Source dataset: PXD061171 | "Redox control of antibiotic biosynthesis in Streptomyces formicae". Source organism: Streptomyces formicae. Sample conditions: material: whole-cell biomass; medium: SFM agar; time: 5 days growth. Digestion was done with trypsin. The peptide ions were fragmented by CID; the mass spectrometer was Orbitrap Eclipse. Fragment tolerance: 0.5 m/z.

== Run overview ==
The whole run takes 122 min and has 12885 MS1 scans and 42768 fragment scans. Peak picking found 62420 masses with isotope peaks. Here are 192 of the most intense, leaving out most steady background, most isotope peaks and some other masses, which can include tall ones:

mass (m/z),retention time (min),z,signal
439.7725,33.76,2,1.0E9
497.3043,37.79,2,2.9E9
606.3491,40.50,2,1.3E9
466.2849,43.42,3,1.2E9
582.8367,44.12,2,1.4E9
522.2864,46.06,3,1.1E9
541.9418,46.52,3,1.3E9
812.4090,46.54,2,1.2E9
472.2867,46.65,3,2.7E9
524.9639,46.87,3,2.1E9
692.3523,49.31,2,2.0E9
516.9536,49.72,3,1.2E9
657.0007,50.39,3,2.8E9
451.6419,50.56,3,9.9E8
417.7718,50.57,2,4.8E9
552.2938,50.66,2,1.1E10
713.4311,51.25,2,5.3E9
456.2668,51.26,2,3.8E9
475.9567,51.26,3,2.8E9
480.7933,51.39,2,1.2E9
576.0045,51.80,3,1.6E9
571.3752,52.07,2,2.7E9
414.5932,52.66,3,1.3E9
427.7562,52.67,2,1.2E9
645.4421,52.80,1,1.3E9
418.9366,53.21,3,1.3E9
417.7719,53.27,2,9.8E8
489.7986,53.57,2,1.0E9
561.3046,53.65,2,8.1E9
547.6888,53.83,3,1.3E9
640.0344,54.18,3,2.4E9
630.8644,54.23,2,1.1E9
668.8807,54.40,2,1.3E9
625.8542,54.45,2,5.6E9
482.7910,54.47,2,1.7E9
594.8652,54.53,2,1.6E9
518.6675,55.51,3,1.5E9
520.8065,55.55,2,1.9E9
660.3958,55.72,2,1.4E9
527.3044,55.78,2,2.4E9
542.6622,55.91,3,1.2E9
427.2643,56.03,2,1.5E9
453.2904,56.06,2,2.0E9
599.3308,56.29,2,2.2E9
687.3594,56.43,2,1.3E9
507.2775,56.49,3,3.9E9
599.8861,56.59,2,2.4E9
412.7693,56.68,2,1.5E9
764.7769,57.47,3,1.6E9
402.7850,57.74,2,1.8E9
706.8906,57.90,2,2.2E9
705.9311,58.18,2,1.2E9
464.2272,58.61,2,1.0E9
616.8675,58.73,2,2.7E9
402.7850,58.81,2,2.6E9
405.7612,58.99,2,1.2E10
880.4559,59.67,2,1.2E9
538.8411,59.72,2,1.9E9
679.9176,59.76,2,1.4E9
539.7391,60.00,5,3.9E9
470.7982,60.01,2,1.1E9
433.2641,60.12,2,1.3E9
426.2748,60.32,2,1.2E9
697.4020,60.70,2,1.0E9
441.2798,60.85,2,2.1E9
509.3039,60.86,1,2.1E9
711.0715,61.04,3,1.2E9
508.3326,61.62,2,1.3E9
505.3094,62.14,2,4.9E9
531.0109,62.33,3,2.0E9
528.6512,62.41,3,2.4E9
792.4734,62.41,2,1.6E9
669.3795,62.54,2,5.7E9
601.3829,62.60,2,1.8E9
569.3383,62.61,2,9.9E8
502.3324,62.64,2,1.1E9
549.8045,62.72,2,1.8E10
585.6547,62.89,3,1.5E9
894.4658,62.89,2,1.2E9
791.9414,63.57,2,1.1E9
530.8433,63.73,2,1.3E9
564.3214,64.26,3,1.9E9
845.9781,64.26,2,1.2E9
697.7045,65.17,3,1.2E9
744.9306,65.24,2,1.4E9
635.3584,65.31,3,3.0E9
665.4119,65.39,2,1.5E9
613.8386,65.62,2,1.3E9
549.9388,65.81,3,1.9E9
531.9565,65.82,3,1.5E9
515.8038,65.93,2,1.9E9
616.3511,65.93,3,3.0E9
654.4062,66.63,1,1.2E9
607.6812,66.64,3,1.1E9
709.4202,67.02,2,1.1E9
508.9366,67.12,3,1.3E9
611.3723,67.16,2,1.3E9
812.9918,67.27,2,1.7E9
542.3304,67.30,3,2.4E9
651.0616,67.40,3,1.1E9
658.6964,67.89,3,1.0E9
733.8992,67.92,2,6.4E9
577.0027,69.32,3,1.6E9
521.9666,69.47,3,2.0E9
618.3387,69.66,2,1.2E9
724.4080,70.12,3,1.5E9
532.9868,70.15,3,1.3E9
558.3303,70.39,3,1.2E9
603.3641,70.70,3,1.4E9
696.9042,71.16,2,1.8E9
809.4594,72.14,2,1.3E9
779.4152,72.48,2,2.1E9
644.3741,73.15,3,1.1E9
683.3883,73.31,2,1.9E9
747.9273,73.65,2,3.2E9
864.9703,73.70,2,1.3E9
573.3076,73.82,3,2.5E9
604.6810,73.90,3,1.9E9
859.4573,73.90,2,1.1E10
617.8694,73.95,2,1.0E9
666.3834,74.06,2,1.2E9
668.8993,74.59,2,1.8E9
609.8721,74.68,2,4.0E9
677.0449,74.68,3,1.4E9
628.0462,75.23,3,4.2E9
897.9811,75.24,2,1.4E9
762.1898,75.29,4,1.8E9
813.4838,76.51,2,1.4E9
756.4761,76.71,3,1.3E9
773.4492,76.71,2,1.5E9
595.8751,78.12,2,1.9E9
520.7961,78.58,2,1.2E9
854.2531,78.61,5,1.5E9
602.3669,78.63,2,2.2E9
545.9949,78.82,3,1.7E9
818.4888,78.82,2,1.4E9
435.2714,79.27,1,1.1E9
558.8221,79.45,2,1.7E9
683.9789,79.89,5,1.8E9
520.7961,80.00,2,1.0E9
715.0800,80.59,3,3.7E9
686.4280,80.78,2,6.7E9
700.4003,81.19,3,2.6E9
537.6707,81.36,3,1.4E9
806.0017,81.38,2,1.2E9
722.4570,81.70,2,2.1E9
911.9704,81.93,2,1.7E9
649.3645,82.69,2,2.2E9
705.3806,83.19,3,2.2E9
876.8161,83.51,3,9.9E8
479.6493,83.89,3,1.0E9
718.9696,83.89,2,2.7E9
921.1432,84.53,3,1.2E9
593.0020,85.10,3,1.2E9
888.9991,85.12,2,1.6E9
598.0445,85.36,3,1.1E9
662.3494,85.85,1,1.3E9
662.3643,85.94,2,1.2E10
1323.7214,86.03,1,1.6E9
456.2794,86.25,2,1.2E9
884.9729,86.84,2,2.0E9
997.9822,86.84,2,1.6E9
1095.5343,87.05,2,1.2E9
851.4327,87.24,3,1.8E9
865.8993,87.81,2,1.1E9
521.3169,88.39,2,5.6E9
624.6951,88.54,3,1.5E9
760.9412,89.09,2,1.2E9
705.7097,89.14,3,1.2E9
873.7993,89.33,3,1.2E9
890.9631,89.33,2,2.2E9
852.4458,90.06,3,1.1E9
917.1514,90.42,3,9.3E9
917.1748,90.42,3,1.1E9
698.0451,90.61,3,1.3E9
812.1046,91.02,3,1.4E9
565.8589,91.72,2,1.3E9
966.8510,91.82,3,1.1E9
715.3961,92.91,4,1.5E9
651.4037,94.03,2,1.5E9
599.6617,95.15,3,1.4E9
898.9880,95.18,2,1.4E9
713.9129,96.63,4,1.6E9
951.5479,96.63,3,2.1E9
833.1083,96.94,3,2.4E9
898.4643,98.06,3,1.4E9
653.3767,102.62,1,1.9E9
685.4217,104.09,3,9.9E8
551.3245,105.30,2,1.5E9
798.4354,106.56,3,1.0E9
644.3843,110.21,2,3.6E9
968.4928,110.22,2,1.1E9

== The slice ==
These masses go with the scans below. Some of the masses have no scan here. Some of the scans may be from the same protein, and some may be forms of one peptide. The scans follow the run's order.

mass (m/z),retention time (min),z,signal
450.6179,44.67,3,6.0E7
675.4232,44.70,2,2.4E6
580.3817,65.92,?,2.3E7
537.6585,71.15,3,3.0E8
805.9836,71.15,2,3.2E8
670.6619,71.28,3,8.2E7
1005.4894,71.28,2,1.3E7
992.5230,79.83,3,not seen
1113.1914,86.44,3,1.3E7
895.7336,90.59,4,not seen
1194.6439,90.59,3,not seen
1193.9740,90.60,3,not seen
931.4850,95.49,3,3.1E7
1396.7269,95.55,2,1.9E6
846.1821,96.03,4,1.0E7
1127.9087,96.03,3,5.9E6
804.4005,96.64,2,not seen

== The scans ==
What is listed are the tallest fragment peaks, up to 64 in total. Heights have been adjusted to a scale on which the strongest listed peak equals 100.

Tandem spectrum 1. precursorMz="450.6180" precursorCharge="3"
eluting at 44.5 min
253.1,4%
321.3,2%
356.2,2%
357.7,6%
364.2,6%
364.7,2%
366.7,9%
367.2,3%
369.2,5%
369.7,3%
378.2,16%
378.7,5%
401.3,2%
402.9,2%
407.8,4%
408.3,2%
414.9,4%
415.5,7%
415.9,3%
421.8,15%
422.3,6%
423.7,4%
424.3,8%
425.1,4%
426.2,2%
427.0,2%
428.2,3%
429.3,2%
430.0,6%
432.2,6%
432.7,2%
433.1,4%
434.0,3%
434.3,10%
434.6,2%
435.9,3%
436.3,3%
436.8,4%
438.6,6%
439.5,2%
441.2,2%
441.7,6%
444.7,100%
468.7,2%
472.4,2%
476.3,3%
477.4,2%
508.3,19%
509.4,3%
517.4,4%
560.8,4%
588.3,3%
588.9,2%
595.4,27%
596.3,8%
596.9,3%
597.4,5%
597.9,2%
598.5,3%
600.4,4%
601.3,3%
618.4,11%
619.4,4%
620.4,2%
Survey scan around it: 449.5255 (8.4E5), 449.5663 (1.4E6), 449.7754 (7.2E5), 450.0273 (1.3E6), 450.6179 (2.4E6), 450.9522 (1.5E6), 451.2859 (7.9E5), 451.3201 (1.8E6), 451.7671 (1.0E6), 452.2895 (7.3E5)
Explained peaks:
508.3,y2
595.4,y3
366.7,y4^2+
517.4,b2
618.4,b3
378.2,b4^2+
421.8,b5^2+
434.3,y1-NH3
444.7,precursor-H2O^3+
509.4,y2 isotope
596.3,y3 isotope
619.4,b3 isotope
Top hit: [+304.2071]-VITHSGK[+304.2071] 0.90
Protein: Secreted protein (KY5_1819c, A0A291Q5S1)

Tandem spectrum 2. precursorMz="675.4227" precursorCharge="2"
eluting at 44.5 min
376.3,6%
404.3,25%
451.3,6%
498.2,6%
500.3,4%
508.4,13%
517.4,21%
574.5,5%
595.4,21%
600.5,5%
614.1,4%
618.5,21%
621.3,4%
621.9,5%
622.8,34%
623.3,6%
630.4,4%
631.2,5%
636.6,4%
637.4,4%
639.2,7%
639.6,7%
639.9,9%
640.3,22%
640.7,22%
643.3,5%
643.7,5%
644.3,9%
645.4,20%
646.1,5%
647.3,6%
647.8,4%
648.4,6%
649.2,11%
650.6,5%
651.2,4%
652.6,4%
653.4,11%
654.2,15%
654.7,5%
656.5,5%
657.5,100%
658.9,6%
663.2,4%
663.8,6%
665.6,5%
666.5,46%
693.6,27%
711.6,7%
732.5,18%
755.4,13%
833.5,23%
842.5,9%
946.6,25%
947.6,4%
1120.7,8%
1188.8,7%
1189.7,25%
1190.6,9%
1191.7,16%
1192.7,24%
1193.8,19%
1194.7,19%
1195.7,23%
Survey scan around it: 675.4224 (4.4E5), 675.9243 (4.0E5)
The same neutral mass as scan 1, at another charge and at about the same time. Recurring here: scan 1's b2, b3, y2 and y3.
Explained peaks:
451.3,y1
508.4,y2
595.4,y3
732.5,y4
833.5,y5
946.6,y6
404.3,b1
517.4,b2
618.5,b3
755.4,b4
842.5,b5
600.5,b3-H2O
376.3,a1
666.5,precursor-H2O^2+
947.6,y6 isotope
Top hit: [+304.2071]-VITHSGK[+304.2071] 0.99
Protein: Secreted protein (KY5_1819c, A0A291Q5S1)

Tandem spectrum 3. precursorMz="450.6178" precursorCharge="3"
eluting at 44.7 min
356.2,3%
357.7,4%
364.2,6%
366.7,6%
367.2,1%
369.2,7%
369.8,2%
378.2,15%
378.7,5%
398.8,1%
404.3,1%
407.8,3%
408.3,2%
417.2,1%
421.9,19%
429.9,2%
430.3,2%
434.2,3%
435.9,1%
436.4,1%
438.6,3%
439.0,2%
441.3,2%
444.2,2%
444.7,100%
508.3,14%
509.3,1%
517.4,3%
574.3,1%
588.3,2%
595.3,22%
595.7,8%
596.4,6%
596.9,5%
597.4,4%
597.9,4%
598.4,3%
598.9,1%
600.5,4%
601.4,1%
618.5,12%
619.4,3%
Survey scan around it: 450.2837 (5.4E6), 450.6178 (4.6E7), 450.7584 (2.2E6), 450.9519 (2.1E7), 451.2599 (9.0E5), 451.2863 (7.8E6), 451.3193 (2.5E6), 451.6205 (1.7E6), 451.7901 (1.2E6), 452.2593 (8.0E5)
The same precursor as scan 1 and at about the same time. Recurring here: that scan's b2, b3, b4^2+, b5^2+, y2 and y3.
Explained peaks:
508.3,y2
595.3,y3
517.4,b2
618.5,b3
378.2,b4^2+
421.9,b5^2+
444.7,precursor-H2O^3+
509.3,y2 isotope
619.4,b3 isotope
Top hit: [+304.2071]-VITHSGK[+304.2071] 0.99
Protein: Secreted protein (KY5_1819c, A0A291Q5S1)

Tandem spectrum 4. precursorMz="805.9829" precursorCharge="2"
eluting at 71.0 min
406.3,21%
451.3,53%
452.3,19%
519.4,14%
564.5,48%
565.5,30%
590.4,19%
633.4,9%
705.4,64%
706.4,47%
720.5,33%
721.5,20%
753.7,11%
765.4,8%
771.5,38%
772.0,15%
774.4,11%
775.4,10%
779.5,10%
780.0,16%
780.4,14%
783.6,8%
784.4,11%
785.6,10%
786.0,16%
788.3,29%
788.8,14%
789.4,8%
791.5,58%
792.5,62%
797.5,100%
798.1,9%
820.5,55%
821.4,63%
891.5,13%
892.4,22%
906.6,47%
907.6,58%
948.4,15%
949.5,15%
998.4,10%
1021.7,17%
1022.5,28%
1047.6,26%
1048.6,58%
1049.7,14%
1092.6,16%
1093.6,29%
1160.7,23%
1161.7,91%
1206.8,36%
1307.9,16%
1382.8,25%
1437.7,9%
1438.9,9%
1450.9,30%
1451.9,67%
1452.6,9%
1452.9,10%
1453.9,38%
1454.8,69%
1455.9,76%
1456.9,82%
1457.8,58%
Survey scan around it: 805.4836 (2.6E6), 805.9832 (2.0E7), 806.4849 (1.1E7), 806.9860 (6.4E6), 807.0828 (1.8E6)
Explained peaks:
451.3,y1
564.5,y2
720.5,y4
791.5,y5
906.6,y6
1021.7,y7
1092.6,y8
406.3,b1
519.4,b2
590.4,b3
705.4,b4
820.5,b5
891.5,b6
948.4,b7
1047.6,b8
1160.7,b9
452.3,y1 isotope
721.5,y4 isotope
Top hit: [+304.2071]-TLADDAGVLK[+304.2071] 0.99
Protein: Secreted protein (KY5_1819c, A0A291Q5S1)

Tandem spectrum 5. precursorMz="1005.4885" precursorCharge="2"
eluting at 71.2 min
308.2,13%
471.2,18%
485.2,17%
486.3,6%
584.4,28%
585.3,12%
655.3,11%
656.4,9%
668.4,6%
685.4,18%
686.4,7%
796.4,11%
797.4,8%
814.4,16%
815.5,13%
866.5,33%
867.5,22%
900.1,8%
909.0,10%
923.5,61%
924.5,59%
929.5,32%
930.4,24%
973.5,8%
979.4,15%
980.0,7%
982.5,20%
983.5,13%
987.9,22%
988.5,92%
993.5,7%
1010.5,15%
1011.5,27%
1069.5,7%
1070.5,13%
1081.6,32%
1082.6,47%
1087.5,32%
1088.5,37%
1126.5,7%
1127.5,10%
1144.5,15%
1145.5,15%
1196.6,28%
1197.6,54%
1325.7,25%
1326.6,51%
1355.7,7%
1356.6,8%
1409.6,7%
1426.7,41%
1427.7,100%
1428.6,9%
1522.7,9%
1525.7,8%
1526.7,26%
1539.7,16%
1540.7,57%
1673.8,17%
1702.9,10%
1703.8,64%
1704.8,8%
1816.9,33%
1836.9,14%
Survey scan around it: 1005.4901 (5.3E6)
Explained peaks:
485.2,y3
655.3,y5
866.5,y7
923.5,y8
1010.5,y9
1081.6,y10
1196.6,y11
1325.7,y12
1426.7,y13
1539.7,y14
1702.9,y15
308.2,b3
471.2,b4
584.4,b5
685.4,b6
814.4,b7
929.5,b8
1087.5,b10
1144.5,b11
1355.7,b13
1525.7,b15
993.5,y9-NH3
1409.6,y13-NH3
1522.7,y14-NH3
668.4,b6-NH3
796.4,b7-H2O
982.5,b9-H2O
1069.5,b10-H2O
1126.5,b11-H2O
486.3,y3 isotope
585.3,b5 isotope
686.4,b6 isotope
867.5,y7 isotope
983.5,b9-H2O isotope
Top hit: GHLYLTEDASGPNGLFYR 0.99
Protein: Secreted protein (KY5_1819c, A0A291Q5S1)

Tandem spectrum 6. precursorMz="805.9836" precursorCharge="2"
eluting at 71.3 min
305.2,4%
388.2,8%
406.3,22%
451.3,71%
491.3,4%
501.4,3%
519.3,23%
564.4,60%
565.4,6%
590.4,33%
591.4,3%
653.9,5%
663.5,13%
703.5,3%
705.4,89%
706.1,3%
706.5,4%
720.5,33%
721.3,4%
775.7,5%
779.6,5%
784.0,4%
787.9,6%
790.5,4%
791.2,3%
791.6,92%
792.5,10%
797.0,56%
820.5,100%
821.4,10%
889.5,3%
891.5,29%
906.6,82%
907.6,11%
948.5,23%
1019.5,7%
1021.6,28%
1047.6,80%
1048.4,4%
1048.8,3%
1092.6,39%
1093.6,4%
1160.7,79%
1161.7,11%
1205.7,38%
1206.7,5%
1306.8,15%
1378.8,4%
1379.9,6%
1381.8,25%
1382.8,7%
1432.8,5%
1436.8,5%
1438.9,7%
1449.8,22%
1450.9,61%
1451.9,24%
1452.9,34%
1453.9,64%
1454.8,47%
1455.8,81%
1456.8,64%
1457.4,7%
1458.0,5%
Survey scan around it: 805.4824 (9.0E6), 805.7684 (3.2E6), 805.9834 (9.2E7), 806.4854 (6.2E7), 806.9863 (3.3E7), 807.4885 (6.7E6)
The same precursor as scan 4 and at about the same time. The peaks in common include that scan's b9, y1, y2, y4, y5, y6, y7 and y8.
Explained peaks:
451.3,y1
564.4,y2
663.5,y3
720.5,y4
791.6,y5
906.6,y6
1021.6,y7
1092.6,y8
1205.7,y9
406.3,b1
519.3,b2
590.4,b3
705.4,b4
820.5,b5
891.5,b6
948.5,b7
1047.6,b8
1160.7,b9
703.5,y4-NH3
889.5,y6-NH3
501.4,b2-H2O
491.3,a2
1019.5,a8
797.0,precursor-H2O^2+
565.4,y2 isotope
591.4,b3 isotope
721.3,y4 isotope
792.5,y5 isotope
821.4,b5 isotope
907.6,y6 isotope
1048.4,b8 isotope
1093.6,y8 isotope
1161.7,b9 isotope
1206.7,y9 isotope
Top hit: [+304.2071]-TLADDAGVLK[+304.2071] 0.99
Protein: Secreted protein (KY5_1819c, A0A291Q5S1)

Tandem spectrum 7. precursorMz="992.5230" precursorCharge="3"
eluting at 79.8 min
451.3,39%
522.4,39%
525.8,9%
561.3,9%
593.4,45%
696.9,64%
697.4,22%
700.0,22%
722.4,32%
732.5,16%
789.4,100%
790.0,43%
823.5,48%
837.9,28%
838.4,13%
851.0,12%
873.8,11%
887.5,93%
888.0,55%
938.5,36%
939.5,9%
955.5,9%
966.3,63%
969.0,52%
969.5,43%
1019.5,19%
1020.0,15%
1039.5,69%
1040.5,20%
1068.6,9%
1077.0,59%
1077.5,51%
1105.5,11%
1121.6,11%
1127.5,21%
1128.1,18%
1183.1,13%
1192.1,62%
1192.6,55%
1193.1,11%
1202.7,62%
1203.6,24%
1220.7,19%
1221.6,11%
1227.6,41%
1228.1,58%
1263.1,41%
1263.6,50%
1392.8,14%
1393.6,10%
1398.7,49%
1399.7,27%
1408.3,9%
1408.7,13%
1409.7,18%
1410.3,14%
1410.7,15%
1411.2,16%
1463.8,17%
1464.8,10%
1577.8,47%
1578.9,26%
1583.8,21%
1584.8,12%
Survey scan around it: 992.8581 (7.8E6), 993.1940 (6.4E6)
Explained peaks:
451.3,y1
522.4,y2
593.4,y3
722.4,y4
823.5,y5
938.5,y6
1039.5,y7
1202.7,y8
1398.7,y10
700.0,y10^2+
1583.8,y12
525.8,b6^2+
1121.6,b7
561.3,b7^2+
1220.7,b8
1392.8,b10
696.9,b10^2+
1463.8,b11
732.5,b11^2+
1577.8,b12
789.4,b12^2+
837.9,b13^2+
887.5,b14^2+
969.0,b15^2+
1077.0,b17^2+
1127.5,b18^2+
1192.1,b19^2+
1228.1,b20^2+
1263.1,b21^2+
1183.1,b19-H2O^2+
939.5,y6 isotope
1040.5,y7 isotope
1203.6,y8 isotope
1221.6,b8 isotope
1393.6,b10 isotope
1399.7,y10 isotope
1464.8,b11 isotope
1578.9,b12 isotope
1584.8,y12 isotope
Top hit: [+304.2071]-IREFAEAVGDANPVYTDTEAAK[+304.2071] 0.99
Protein: UPF0336 protein KY5_4769 (KY5_4769, A0A291QE55)

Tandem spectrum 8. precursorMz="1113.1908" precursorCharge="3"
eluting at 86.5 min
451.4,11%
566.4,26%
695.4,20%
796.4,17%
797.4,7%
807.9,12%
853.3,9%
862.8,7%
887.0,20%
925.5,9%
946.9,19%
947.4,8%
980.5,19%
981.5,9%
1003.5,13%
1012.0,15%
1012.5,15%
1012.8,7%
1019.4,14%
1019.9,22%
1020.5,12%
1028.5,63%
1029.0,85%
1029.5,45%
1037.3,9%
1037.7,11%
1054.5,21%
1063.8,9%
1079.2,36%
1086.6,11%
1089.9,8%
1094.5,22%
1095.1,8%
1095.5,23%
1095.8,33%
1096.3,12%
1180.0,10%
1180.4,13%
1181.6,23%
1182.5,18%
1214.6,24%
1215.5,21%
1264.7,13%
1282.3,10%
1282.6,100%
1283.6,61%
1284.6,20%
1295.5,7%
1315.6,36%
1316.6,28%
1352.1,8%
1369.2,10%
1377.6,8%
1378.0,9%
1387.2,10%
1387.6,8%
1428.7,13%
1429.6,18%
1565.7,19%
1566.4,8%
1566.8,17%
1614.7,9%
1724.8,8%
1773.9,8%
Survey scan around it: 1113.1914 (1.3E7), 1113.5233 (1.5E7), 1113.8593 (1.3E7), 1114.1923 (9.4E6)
Explained peaks:
451.4,y1
566.4,y2
695.4,y3
796.4,y4
925.5,y5
1054.5,y6
1214.6,y7
1315.6,y8
1428.7,y9
1614.7,y10
807.9,y10^2+
887.0,y12^2+
1029.0,y14^2+
1079.2,y15^2+
1180.0,y18^2+
1295.5,y20^2+
1352.1,y21^2+
980.5,b7
1094.5,b9
1181.6,b10
1282.6,b11
1565.7,b13
862.8,b15^2+
1012.0,b17^2+
1264.7,b11-H2O
1377.6,b23-H2O^2+
1019.4,b8-H2O or y14-H2O^2+
797.4,y4 isotope
981.5,b7 isotope
1182.5,b10 isotope
1215.5,y7 isotope
1283.6,b11 isotope
1316.6,y8 isotope
Top hit: [+304.2071]-GTATNC[+57.0215]AGGSTPWGTWLTC[+57.0215]EETEDK[+304.2071] 0.99
Protein: Secreted protein (KY5_1819c, A0A291Q5S1)

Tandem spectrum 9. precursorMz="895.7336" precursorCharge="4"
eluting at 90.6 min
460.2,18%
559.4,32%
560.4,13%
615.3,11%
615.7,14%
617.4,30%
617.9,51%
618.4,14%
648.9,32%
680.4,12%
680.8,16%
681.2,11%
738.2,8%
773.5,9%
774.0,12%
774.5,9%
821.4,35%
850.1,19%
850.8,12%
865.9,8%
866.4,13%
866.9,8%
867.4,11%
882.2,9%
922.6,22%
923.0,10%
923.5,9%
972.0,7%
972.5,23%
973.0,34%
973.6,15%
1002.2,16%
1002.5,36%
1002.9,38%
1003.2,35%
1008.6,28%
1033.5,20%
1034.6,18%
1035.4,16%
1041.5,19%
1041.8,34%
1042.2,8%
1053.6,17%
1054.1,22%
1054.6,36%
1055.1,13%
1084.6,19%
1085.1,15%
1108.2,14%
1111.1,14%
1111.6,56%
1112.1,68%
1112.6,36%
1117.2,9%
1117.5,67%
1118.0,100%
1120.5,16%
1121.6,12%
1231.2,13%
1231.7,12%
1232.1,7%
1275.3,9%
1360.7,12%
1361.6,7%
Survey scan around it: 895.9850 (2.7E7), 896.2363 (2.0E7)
Explained peaks:
460.2,y4
559.4,y5
1033.5,y10
1120.5,y11
680.4,y14^2+
738.2,y15^2+
617.9,b5^2+
922.6,b11^2+
972.0,b12^2+
1053.6,b13^2+
1111.6,b14^2+
1231.2,b17^2+
560.4,y5 isotope
1121.6,y11 isotope
Top hit: [+304.2071]-WK[+304.2071]NPVPLTEGLVYDPAASGGC[+57.0215]TVVEVGR 0.90
Protein: Secreted protein (KY5_1819c, A0A291Q5S1)

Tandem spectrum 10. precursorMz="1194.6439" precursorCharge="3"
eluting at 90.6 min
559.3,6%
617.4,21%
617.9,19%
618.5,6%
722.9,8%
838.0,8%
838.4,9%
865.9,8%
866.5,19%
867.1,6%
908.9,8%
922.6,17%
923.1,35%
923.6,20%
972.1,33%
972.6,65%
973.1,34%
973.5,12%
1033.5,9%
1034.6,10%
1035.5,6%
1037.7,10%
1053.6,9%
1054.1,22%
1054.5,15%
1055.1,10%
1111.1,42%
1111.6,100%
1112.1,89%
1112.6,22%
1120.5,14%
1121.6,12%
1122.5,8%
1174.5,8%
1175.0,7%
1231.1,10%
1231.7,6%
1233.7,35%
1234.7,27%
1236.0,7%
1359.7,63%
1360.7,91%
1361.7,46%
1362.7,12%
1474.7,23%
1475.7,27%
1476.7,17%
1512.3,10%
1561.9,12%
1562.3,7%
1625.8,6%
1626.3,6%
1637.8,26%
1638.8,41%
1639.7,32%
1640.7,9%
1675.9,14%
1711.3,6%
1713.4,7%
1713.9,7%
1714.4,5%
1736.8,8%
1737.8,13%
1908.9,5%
Explained peaks:
559.3,y5
1033.5,y10
1120.5,y11
1359.7,y14
1474.7,y15
1637.8,y16
1736.8,y17
923.6,b2
1037.7,b3
1233.7,b5
617.4,b5^2+
838.0,b9^2+
866.5,b10^2+
922.6,b11^2+
972.6,b12^2+
1054.1,b13^2+
1111.6,b14^2+
1231.1,b17^2+
1625.8,b25^2+
1174.5,y12-NH3 or y23^2+
1121.6,y11 isotope
1234.7,b5 isotope
1475.7,y15 isotope
Top hit: [+304.2071]-WK[+304.2071]NPVPLTEGLVYDPAASGGC[+57.0215]TVVEVGR isolated at M+2 0.85 / [+304.2071]-WK[+304.2071]N[+0.9840]PVPLTEGLVYDPAASGGC[+57.0215]TVVEVGR isolated at M+1 0.15
The extra dalton could be deamidation or an isotope peak.
Protein: Secreted protein (KY5_1819c, A0A291Q5S1)

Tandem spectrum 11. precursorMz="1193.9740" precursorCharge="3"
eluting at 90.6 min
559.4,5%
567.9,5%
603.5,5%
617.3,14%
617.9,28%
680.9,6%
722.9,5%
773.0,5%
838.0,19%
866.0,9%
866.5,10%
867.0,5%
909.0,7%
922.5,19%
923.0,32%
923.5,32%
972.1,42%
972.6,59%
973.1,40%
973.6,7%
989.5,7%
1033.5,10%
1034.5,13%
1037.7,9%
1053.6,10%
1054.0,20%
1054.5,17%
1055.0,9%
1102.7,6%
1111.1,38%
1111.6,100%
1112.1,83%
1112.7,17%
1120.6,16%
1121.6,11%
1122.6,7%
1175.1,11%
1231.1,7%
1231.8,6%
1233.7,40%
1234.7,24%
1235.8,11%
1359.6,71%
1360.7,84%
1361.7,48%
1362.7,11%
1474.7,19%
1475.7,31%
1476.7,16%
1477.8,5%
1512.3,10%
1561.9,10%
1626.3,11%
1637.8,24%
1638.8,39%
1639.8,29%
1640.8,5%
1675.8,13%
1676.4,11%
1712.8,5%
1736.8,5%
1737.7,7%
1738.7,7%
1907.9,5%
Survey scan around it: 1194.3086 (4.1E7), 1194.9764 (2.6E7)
Same neutral mass as scan 9, at another charge and at about the same time. Recurring here: scan 9's b11^2+, b12^2+, b13^2+, b14^2+, b17^2+, y5, y10 and y11.
Explained peaks:
559.4,y5
1033.5,y10
1120.6,y11
1359.6,y14
1474.7,y15
1637.8,y16
1736.8,y17
923.5,b2
1037.7,b3
567.9,b4^2+
1233.7,b5
617.9,b5^2+
722.9,b7^2+
773.0,b8^2+
838.0,b9^2+
866.0,b10^2+
923.0,b11^2+
972.1,b12^2+
1054.0,b13^2+
1111.6,b14^2+
1231.1,b17^2+
1121.6,y11 isotope
1234.7,b5 isotope
Top hit: [+304.2071]-WK[+304.2071]NPVPLTEGLVYDPAASGGC[+57.0215]TVVEVGR 0.99
Protein: Secreted protein (KY5_1819c, A0A291Q5S1)

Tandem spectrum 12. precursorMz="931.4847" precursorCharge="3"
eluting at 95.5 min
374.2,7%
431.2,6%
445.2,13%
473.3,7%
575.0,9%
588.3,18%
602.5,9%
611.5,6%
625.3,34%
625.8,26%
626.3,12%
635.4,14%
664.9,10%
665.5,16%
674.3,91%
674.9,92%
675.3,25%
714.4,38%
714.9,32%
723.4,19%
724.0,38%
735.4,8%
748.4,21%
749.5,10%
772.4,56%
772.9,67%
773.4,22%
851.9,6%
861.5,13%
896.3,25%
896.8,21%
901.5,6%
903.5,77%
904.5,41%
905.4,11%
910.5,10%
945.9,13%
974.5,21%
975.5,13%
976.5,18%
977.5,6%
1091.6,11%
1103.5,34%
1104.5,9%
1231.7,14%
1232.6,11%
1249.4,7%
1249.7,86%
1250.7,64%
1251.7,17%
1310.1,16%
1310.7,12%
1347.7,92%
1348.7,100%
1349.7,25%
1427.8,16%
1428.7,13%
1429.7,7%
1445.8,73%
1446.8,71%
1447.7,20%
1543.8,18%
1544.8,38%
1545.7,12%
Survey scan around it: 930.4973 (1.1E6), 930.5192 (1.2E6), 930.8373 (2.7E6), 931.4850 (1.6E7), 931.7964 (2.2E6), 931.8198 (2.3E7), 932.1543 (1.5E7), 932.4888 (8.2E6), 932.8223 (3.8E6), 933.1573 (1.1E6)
Explained peaks:
473.3,y5
588.3,y6
735.4,y7
903.5,y9
974.5,y10
1103.5,y11
625.8,y12^2+
1347.7,y13
674.3,y13^2+
1543.8,y15
772.9,y15^2+
851.9,y17^2+
635.4,b4
748.4,b5
861.5,b6
976.5,b7
1091.6,b8
575.0,b9^2+
1249.7,b10
1445.8,b12
723.4,b12^2+
945.9,b16^2+
1310.1,b24^2+
665.5,y13-H2O^2+
1231.7,b10-H2O
1427.8,b12-H2O
714.4,b12-H2O^2+
749.5,b5 isotope
904.5,y9 isotope
975.5,y10 isotope
977.5,b7 isotope
1104.5,y11 isotope
1232.6,b10-H2O isotope
1428.7,b12-H2O isotope
Top hit: [+304.2071]-SGSVLLDDGTPVPFEAPAFDAGGLR 0.99
Protein: 2-phospho-L-lactate guanylyltransferase (KY5_5734c, A0A291QGL8)

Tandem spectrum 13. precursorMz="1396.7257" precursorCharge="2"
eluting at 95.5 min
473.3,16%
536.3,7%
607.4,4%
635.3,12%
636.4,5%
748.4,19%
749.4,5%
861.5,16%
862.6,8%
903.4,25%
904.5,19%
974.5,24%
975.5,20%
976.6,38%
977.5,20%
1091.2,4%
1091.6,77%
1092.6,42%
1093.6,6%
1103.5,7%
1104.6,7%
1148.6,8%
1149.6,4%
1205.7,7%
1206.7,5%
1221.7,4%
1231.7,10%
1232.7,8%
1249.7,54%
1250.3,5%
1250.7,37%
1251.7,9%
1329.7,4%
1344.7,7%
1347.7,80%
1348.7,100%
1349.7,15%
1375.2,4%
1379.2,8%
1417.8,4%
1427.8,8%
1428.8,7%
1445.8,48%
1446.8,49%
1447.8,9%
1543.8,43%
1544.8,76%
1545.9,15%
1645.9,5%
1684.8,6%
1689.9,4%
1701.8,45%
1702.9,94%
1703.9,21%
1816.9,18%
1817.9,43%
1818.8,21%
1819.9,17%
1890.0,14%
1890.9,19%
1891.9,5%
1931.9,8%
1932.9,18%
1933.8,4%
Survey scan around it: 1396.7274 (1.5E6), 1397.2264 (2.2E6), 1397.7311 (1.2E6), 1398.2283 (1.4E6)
The same neutral mass as scan 12, at another charge and at about the same time. The peaks in common include that scan's b10, b12, y5, y9, y10, y11, y13 and y15.
Explained peaks:
473.3,y5
903.4,y9
974.5,y10
1103.5,y11
1347.7,y13
1446.8,y14
1543.8,y15
1701.8,y17
1816.9,y18
1931.9,y19
536.3,b3
635.3,b4
748.4,b5
861.5,b6
976.6,b7
1091.6,b8
1148.6,b9
1249.7,b10
1445.8,b12
1689.9,b14
1890.0,b16
1684.8,y17-NH3
1231.7,b10-H2O
1427.8,b12-H2O
607.4,a4
1221.7,a10
1417.8,a12
636.4,b4 isotope
749.4,b5 isotope
862.6,b6 isotope
977.5,b7 isotope
1092.6,b8 isotope
1149.6,b9 isotope
1232.7,b10-H2O isotope
1447.8,y14 isotope
1890.9,b16 isotope
Top hit: [+304.2071]-SGSVLLDDGTPVPFEAPAFDAGGLR 0.99
Protein: 2-phospho-L-lactate guanylyltransferase (KY5_5734c, A0A291QGL8)

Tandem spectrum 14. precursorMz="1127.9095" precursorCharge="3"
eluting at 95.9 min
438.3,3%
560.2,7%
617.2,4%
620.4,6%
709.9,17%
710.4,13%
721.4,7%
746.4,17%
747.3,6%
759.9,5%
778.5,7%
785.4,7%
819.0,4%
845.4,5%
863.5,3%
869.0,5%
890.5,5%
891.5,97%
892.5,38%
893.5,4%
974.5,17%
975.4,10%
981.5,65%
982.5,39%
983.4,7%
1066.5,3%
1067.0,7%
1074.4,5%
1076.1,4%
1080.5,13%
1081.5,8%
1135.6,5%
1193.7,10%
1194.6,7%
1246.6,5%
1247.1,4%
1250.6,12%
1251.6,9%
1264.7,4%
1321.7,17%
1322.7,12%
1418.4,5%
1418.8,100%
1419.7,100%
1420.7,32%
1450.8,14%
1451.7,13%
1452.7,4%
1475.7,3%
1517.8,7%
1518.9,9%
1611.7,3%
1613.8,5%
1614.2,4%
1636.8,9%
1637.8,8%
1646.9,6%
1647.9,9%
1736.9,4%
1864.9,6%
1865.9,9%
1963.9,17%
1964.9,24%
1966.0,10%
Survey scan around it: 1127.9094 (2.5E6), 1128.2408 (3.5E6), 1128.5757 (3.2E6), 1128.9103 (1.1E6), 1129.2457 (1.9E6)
Explained peaks:
785.4,y6
981.5,y8
1080.5,y9
1193.7,y10
1264.7,y11
1418.8,y13
709.9,y13^2+
1517.8,y14
759.9,y14^2+
1646.9,y15
1067.0,y20^2+
620.4,b2
721.4,b3
778.5,b4
891.5,b5
1135.6,b7
1250.6,b8
1450.8,b10
1636.8,b12
1864.9,b14
1963.9,b15
863.5,a5
1321.7,y12 or b9
892.5,b5 isotope
1081.5,y9 isotope
1194.6,y10 isotope
1251.6,b8 isotope
1419.7,y13 isotope
1451.7,b10 isotope
1637.8,b12 isotope
1964.9,b15 isotope
Top hit: [+304.2071]-EWTGLPFDAEGEVEVPGALVPVHC[+57.0215]ELAR 0.99
Protein: N-acetyltransferase domain-containing protein (KY5_3304c, A0A291Q9M1)

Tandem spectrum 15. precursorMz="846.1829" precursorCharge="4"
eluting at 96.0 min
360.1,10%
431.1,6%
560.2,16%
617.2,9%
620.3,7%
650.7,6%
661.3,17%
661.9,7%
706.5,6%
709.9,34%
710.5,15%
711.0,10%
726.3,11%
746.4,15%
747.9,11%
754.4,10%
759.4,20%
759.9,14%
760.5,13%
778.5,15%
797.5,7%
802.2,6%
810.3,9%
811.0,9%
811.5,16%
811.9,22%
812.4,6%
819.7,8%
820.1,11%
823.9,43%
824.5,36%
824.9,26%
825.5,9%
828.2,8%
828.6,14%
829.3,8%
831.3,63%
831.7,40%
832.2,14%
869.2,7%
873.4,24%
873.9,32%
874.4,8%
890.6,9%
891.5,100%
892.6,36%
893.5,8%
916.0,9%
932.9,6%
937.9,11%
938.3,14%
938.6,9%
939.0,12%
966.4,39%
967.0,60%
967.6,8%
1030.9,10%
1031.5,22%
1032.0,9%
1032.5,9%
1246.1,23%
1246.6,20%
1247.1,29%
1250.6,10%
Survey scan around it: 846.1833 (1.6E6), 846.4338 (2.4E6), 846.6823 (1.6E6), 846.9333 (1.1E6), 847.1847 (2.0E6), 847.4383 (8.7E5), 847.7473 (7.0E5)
Same neutral mass as scan 14, at another charge and at about the same time. Shared peaks include that scan's b2, b4, b5, b8, y13^2+ and y14^2+.
Explained peaks:
709.9,y13^2+
759.4,y14^2+
823.9,y15^2+
873.9,y16^2+
938.3,y17^2+
966.4,y18^2+
1246.1,y23^2+
831.3,y23^3+
620.3,b2
778.5,b4
891.5,b5
1250.6,b8
932.9,b14^2+
661.3,y12^2+ or b9^2+
1030.9,b16^2+ or y19^2+
892.6,b5 isotope
Top hit: [+304.2071]-EWTGLPFDAEGEVEVPGALVPVHC[+57.0215]ELAR 0.90
Protein: N-acetyltransferase domain-containing protein (KY5_3304c, A0A291Q9M1)

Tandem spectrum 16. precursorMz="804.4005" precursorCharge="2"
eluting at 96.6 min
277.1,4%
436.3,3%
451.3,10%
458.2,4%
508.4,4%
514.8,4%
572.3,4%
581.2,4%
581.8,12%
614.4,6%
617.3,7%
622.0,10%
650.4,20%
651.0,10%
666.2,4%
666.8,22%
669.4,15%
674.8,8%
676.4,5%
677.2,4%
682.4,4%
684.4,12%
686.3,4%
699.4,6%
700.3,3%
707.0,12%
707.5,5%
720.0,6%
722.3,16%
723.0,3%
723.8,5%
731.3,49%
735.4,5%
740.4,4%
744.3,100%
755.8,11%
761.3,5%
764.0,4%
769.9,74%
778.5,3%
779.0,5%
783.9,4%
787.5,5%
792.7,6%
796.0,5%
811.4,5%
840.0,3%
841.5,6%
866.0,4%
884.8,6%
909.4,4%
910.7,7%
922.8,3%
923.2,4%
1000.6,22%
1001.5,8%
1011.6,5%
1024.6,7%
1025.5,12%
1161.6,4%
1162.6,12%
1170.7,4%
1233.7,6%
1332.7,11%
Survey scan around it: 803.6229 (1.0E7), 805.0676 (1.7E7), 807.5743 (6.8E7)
Explained peaks: nothing assigned
Top hit: none found

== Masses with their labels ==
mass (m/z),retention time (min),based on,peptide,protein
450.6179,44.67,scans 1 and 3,[+304.2071]-VITHSGK[+304.2071],Secreted protein (A0A291Q5S1)
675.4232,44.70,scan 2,[+304.2071]-VITHSGK[+304.2071],Secreted protein (A0A291Q5S1)
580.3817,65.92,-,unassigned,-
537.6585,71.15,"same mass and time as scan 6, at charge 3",[+304.2071]-TLADDAGVLK[+304.2071],Secreted protein (A0A291Q5S1)
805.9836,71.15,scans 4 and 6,[+304.2071]-TLADDAGVLK[+304.2071],Secreted protein (A0A291Q5S1)
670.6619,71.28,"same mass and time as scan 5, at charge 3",GHLYLTEDASGPNGLFYR,Secreted protein (A0A291Q5S1)
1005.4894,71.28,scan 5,GHLYLTEDASGPNGLFYR,Secreted protein (A0A291Q5S1)
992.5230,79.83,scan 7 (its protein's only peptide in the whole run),[+304.2071]-IREFAEAVGDANPVYTDTEAAK[+304.2071],UPF0336 protein KY5_4769 (A0A291QE55) (rests on one peptide)
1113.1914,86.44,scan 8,[+304.2071]-GTATNC[+57.0215]AGGSTPWGTWLTC[+57.0215]EETEDK[+304.2071],Secreted protein (A0A291Q5S1)
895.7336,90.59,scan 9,[+304.2071]-WK[+304.2071]NPVPLTEGLVYDPAASGGC[+57.0215]TVVEVGR,Secreted protein (A0A291Q5S1)
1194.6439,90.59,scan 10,[+304.2071]-WK[+304.2071]NPVPLTEGLVYDPAASGGC[+57.0215]TVVEVGR isolated at M+2,Secreted protein (A0A291Q5S1)
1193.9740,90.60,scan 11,[+304.2071]-WK[+304.2071]NPVPLTEGLVYDPAASGGC[+57.0215]TVVEVGR,Secreted protein (A0A291Q5S1)
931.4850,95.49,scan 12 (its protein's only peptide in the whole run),[+304.2071]-SGSVLLDDGTPVPFEAPAFDAGGLR,2-phospho-L-lactate guanylyltransferase (A0A291QGL8) (rests on one peptide)
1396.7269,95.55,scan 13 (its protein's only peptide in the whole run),[+304.2071]-SGSVLLDDGTPVPFEAPAFDAGGLR,2-phospho-L-lactate guanylyltransferase (A0A291QGL8) (rests on one peptide)
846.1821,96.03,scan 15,[+304.2071]-EWTGLPFDAEGEVEVPGALVPVHC[+57.0215]ELAR,N-acetyltransferase domain-containing protein (A0A291Q9M1)
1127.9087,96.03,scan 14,[+304.2071]-EWTGLPFDAEGEVEVPGALVPVHC[+57.0215]ELAR,N-acetyltransferase domain-containing protein (A0A291Q9M1)
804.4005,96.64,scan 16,unassigned,-

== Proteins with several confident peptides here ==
- Scans 1, 2, 3, 4, 5, 6, 8, 9, 10 and 11: 5 peptides of Secreted protein (KY5_1819c, A0A291Q5S1). These scans cover residues 80-86, 127-154, 166-190, 238-255 and 271-280 of its 484 residues.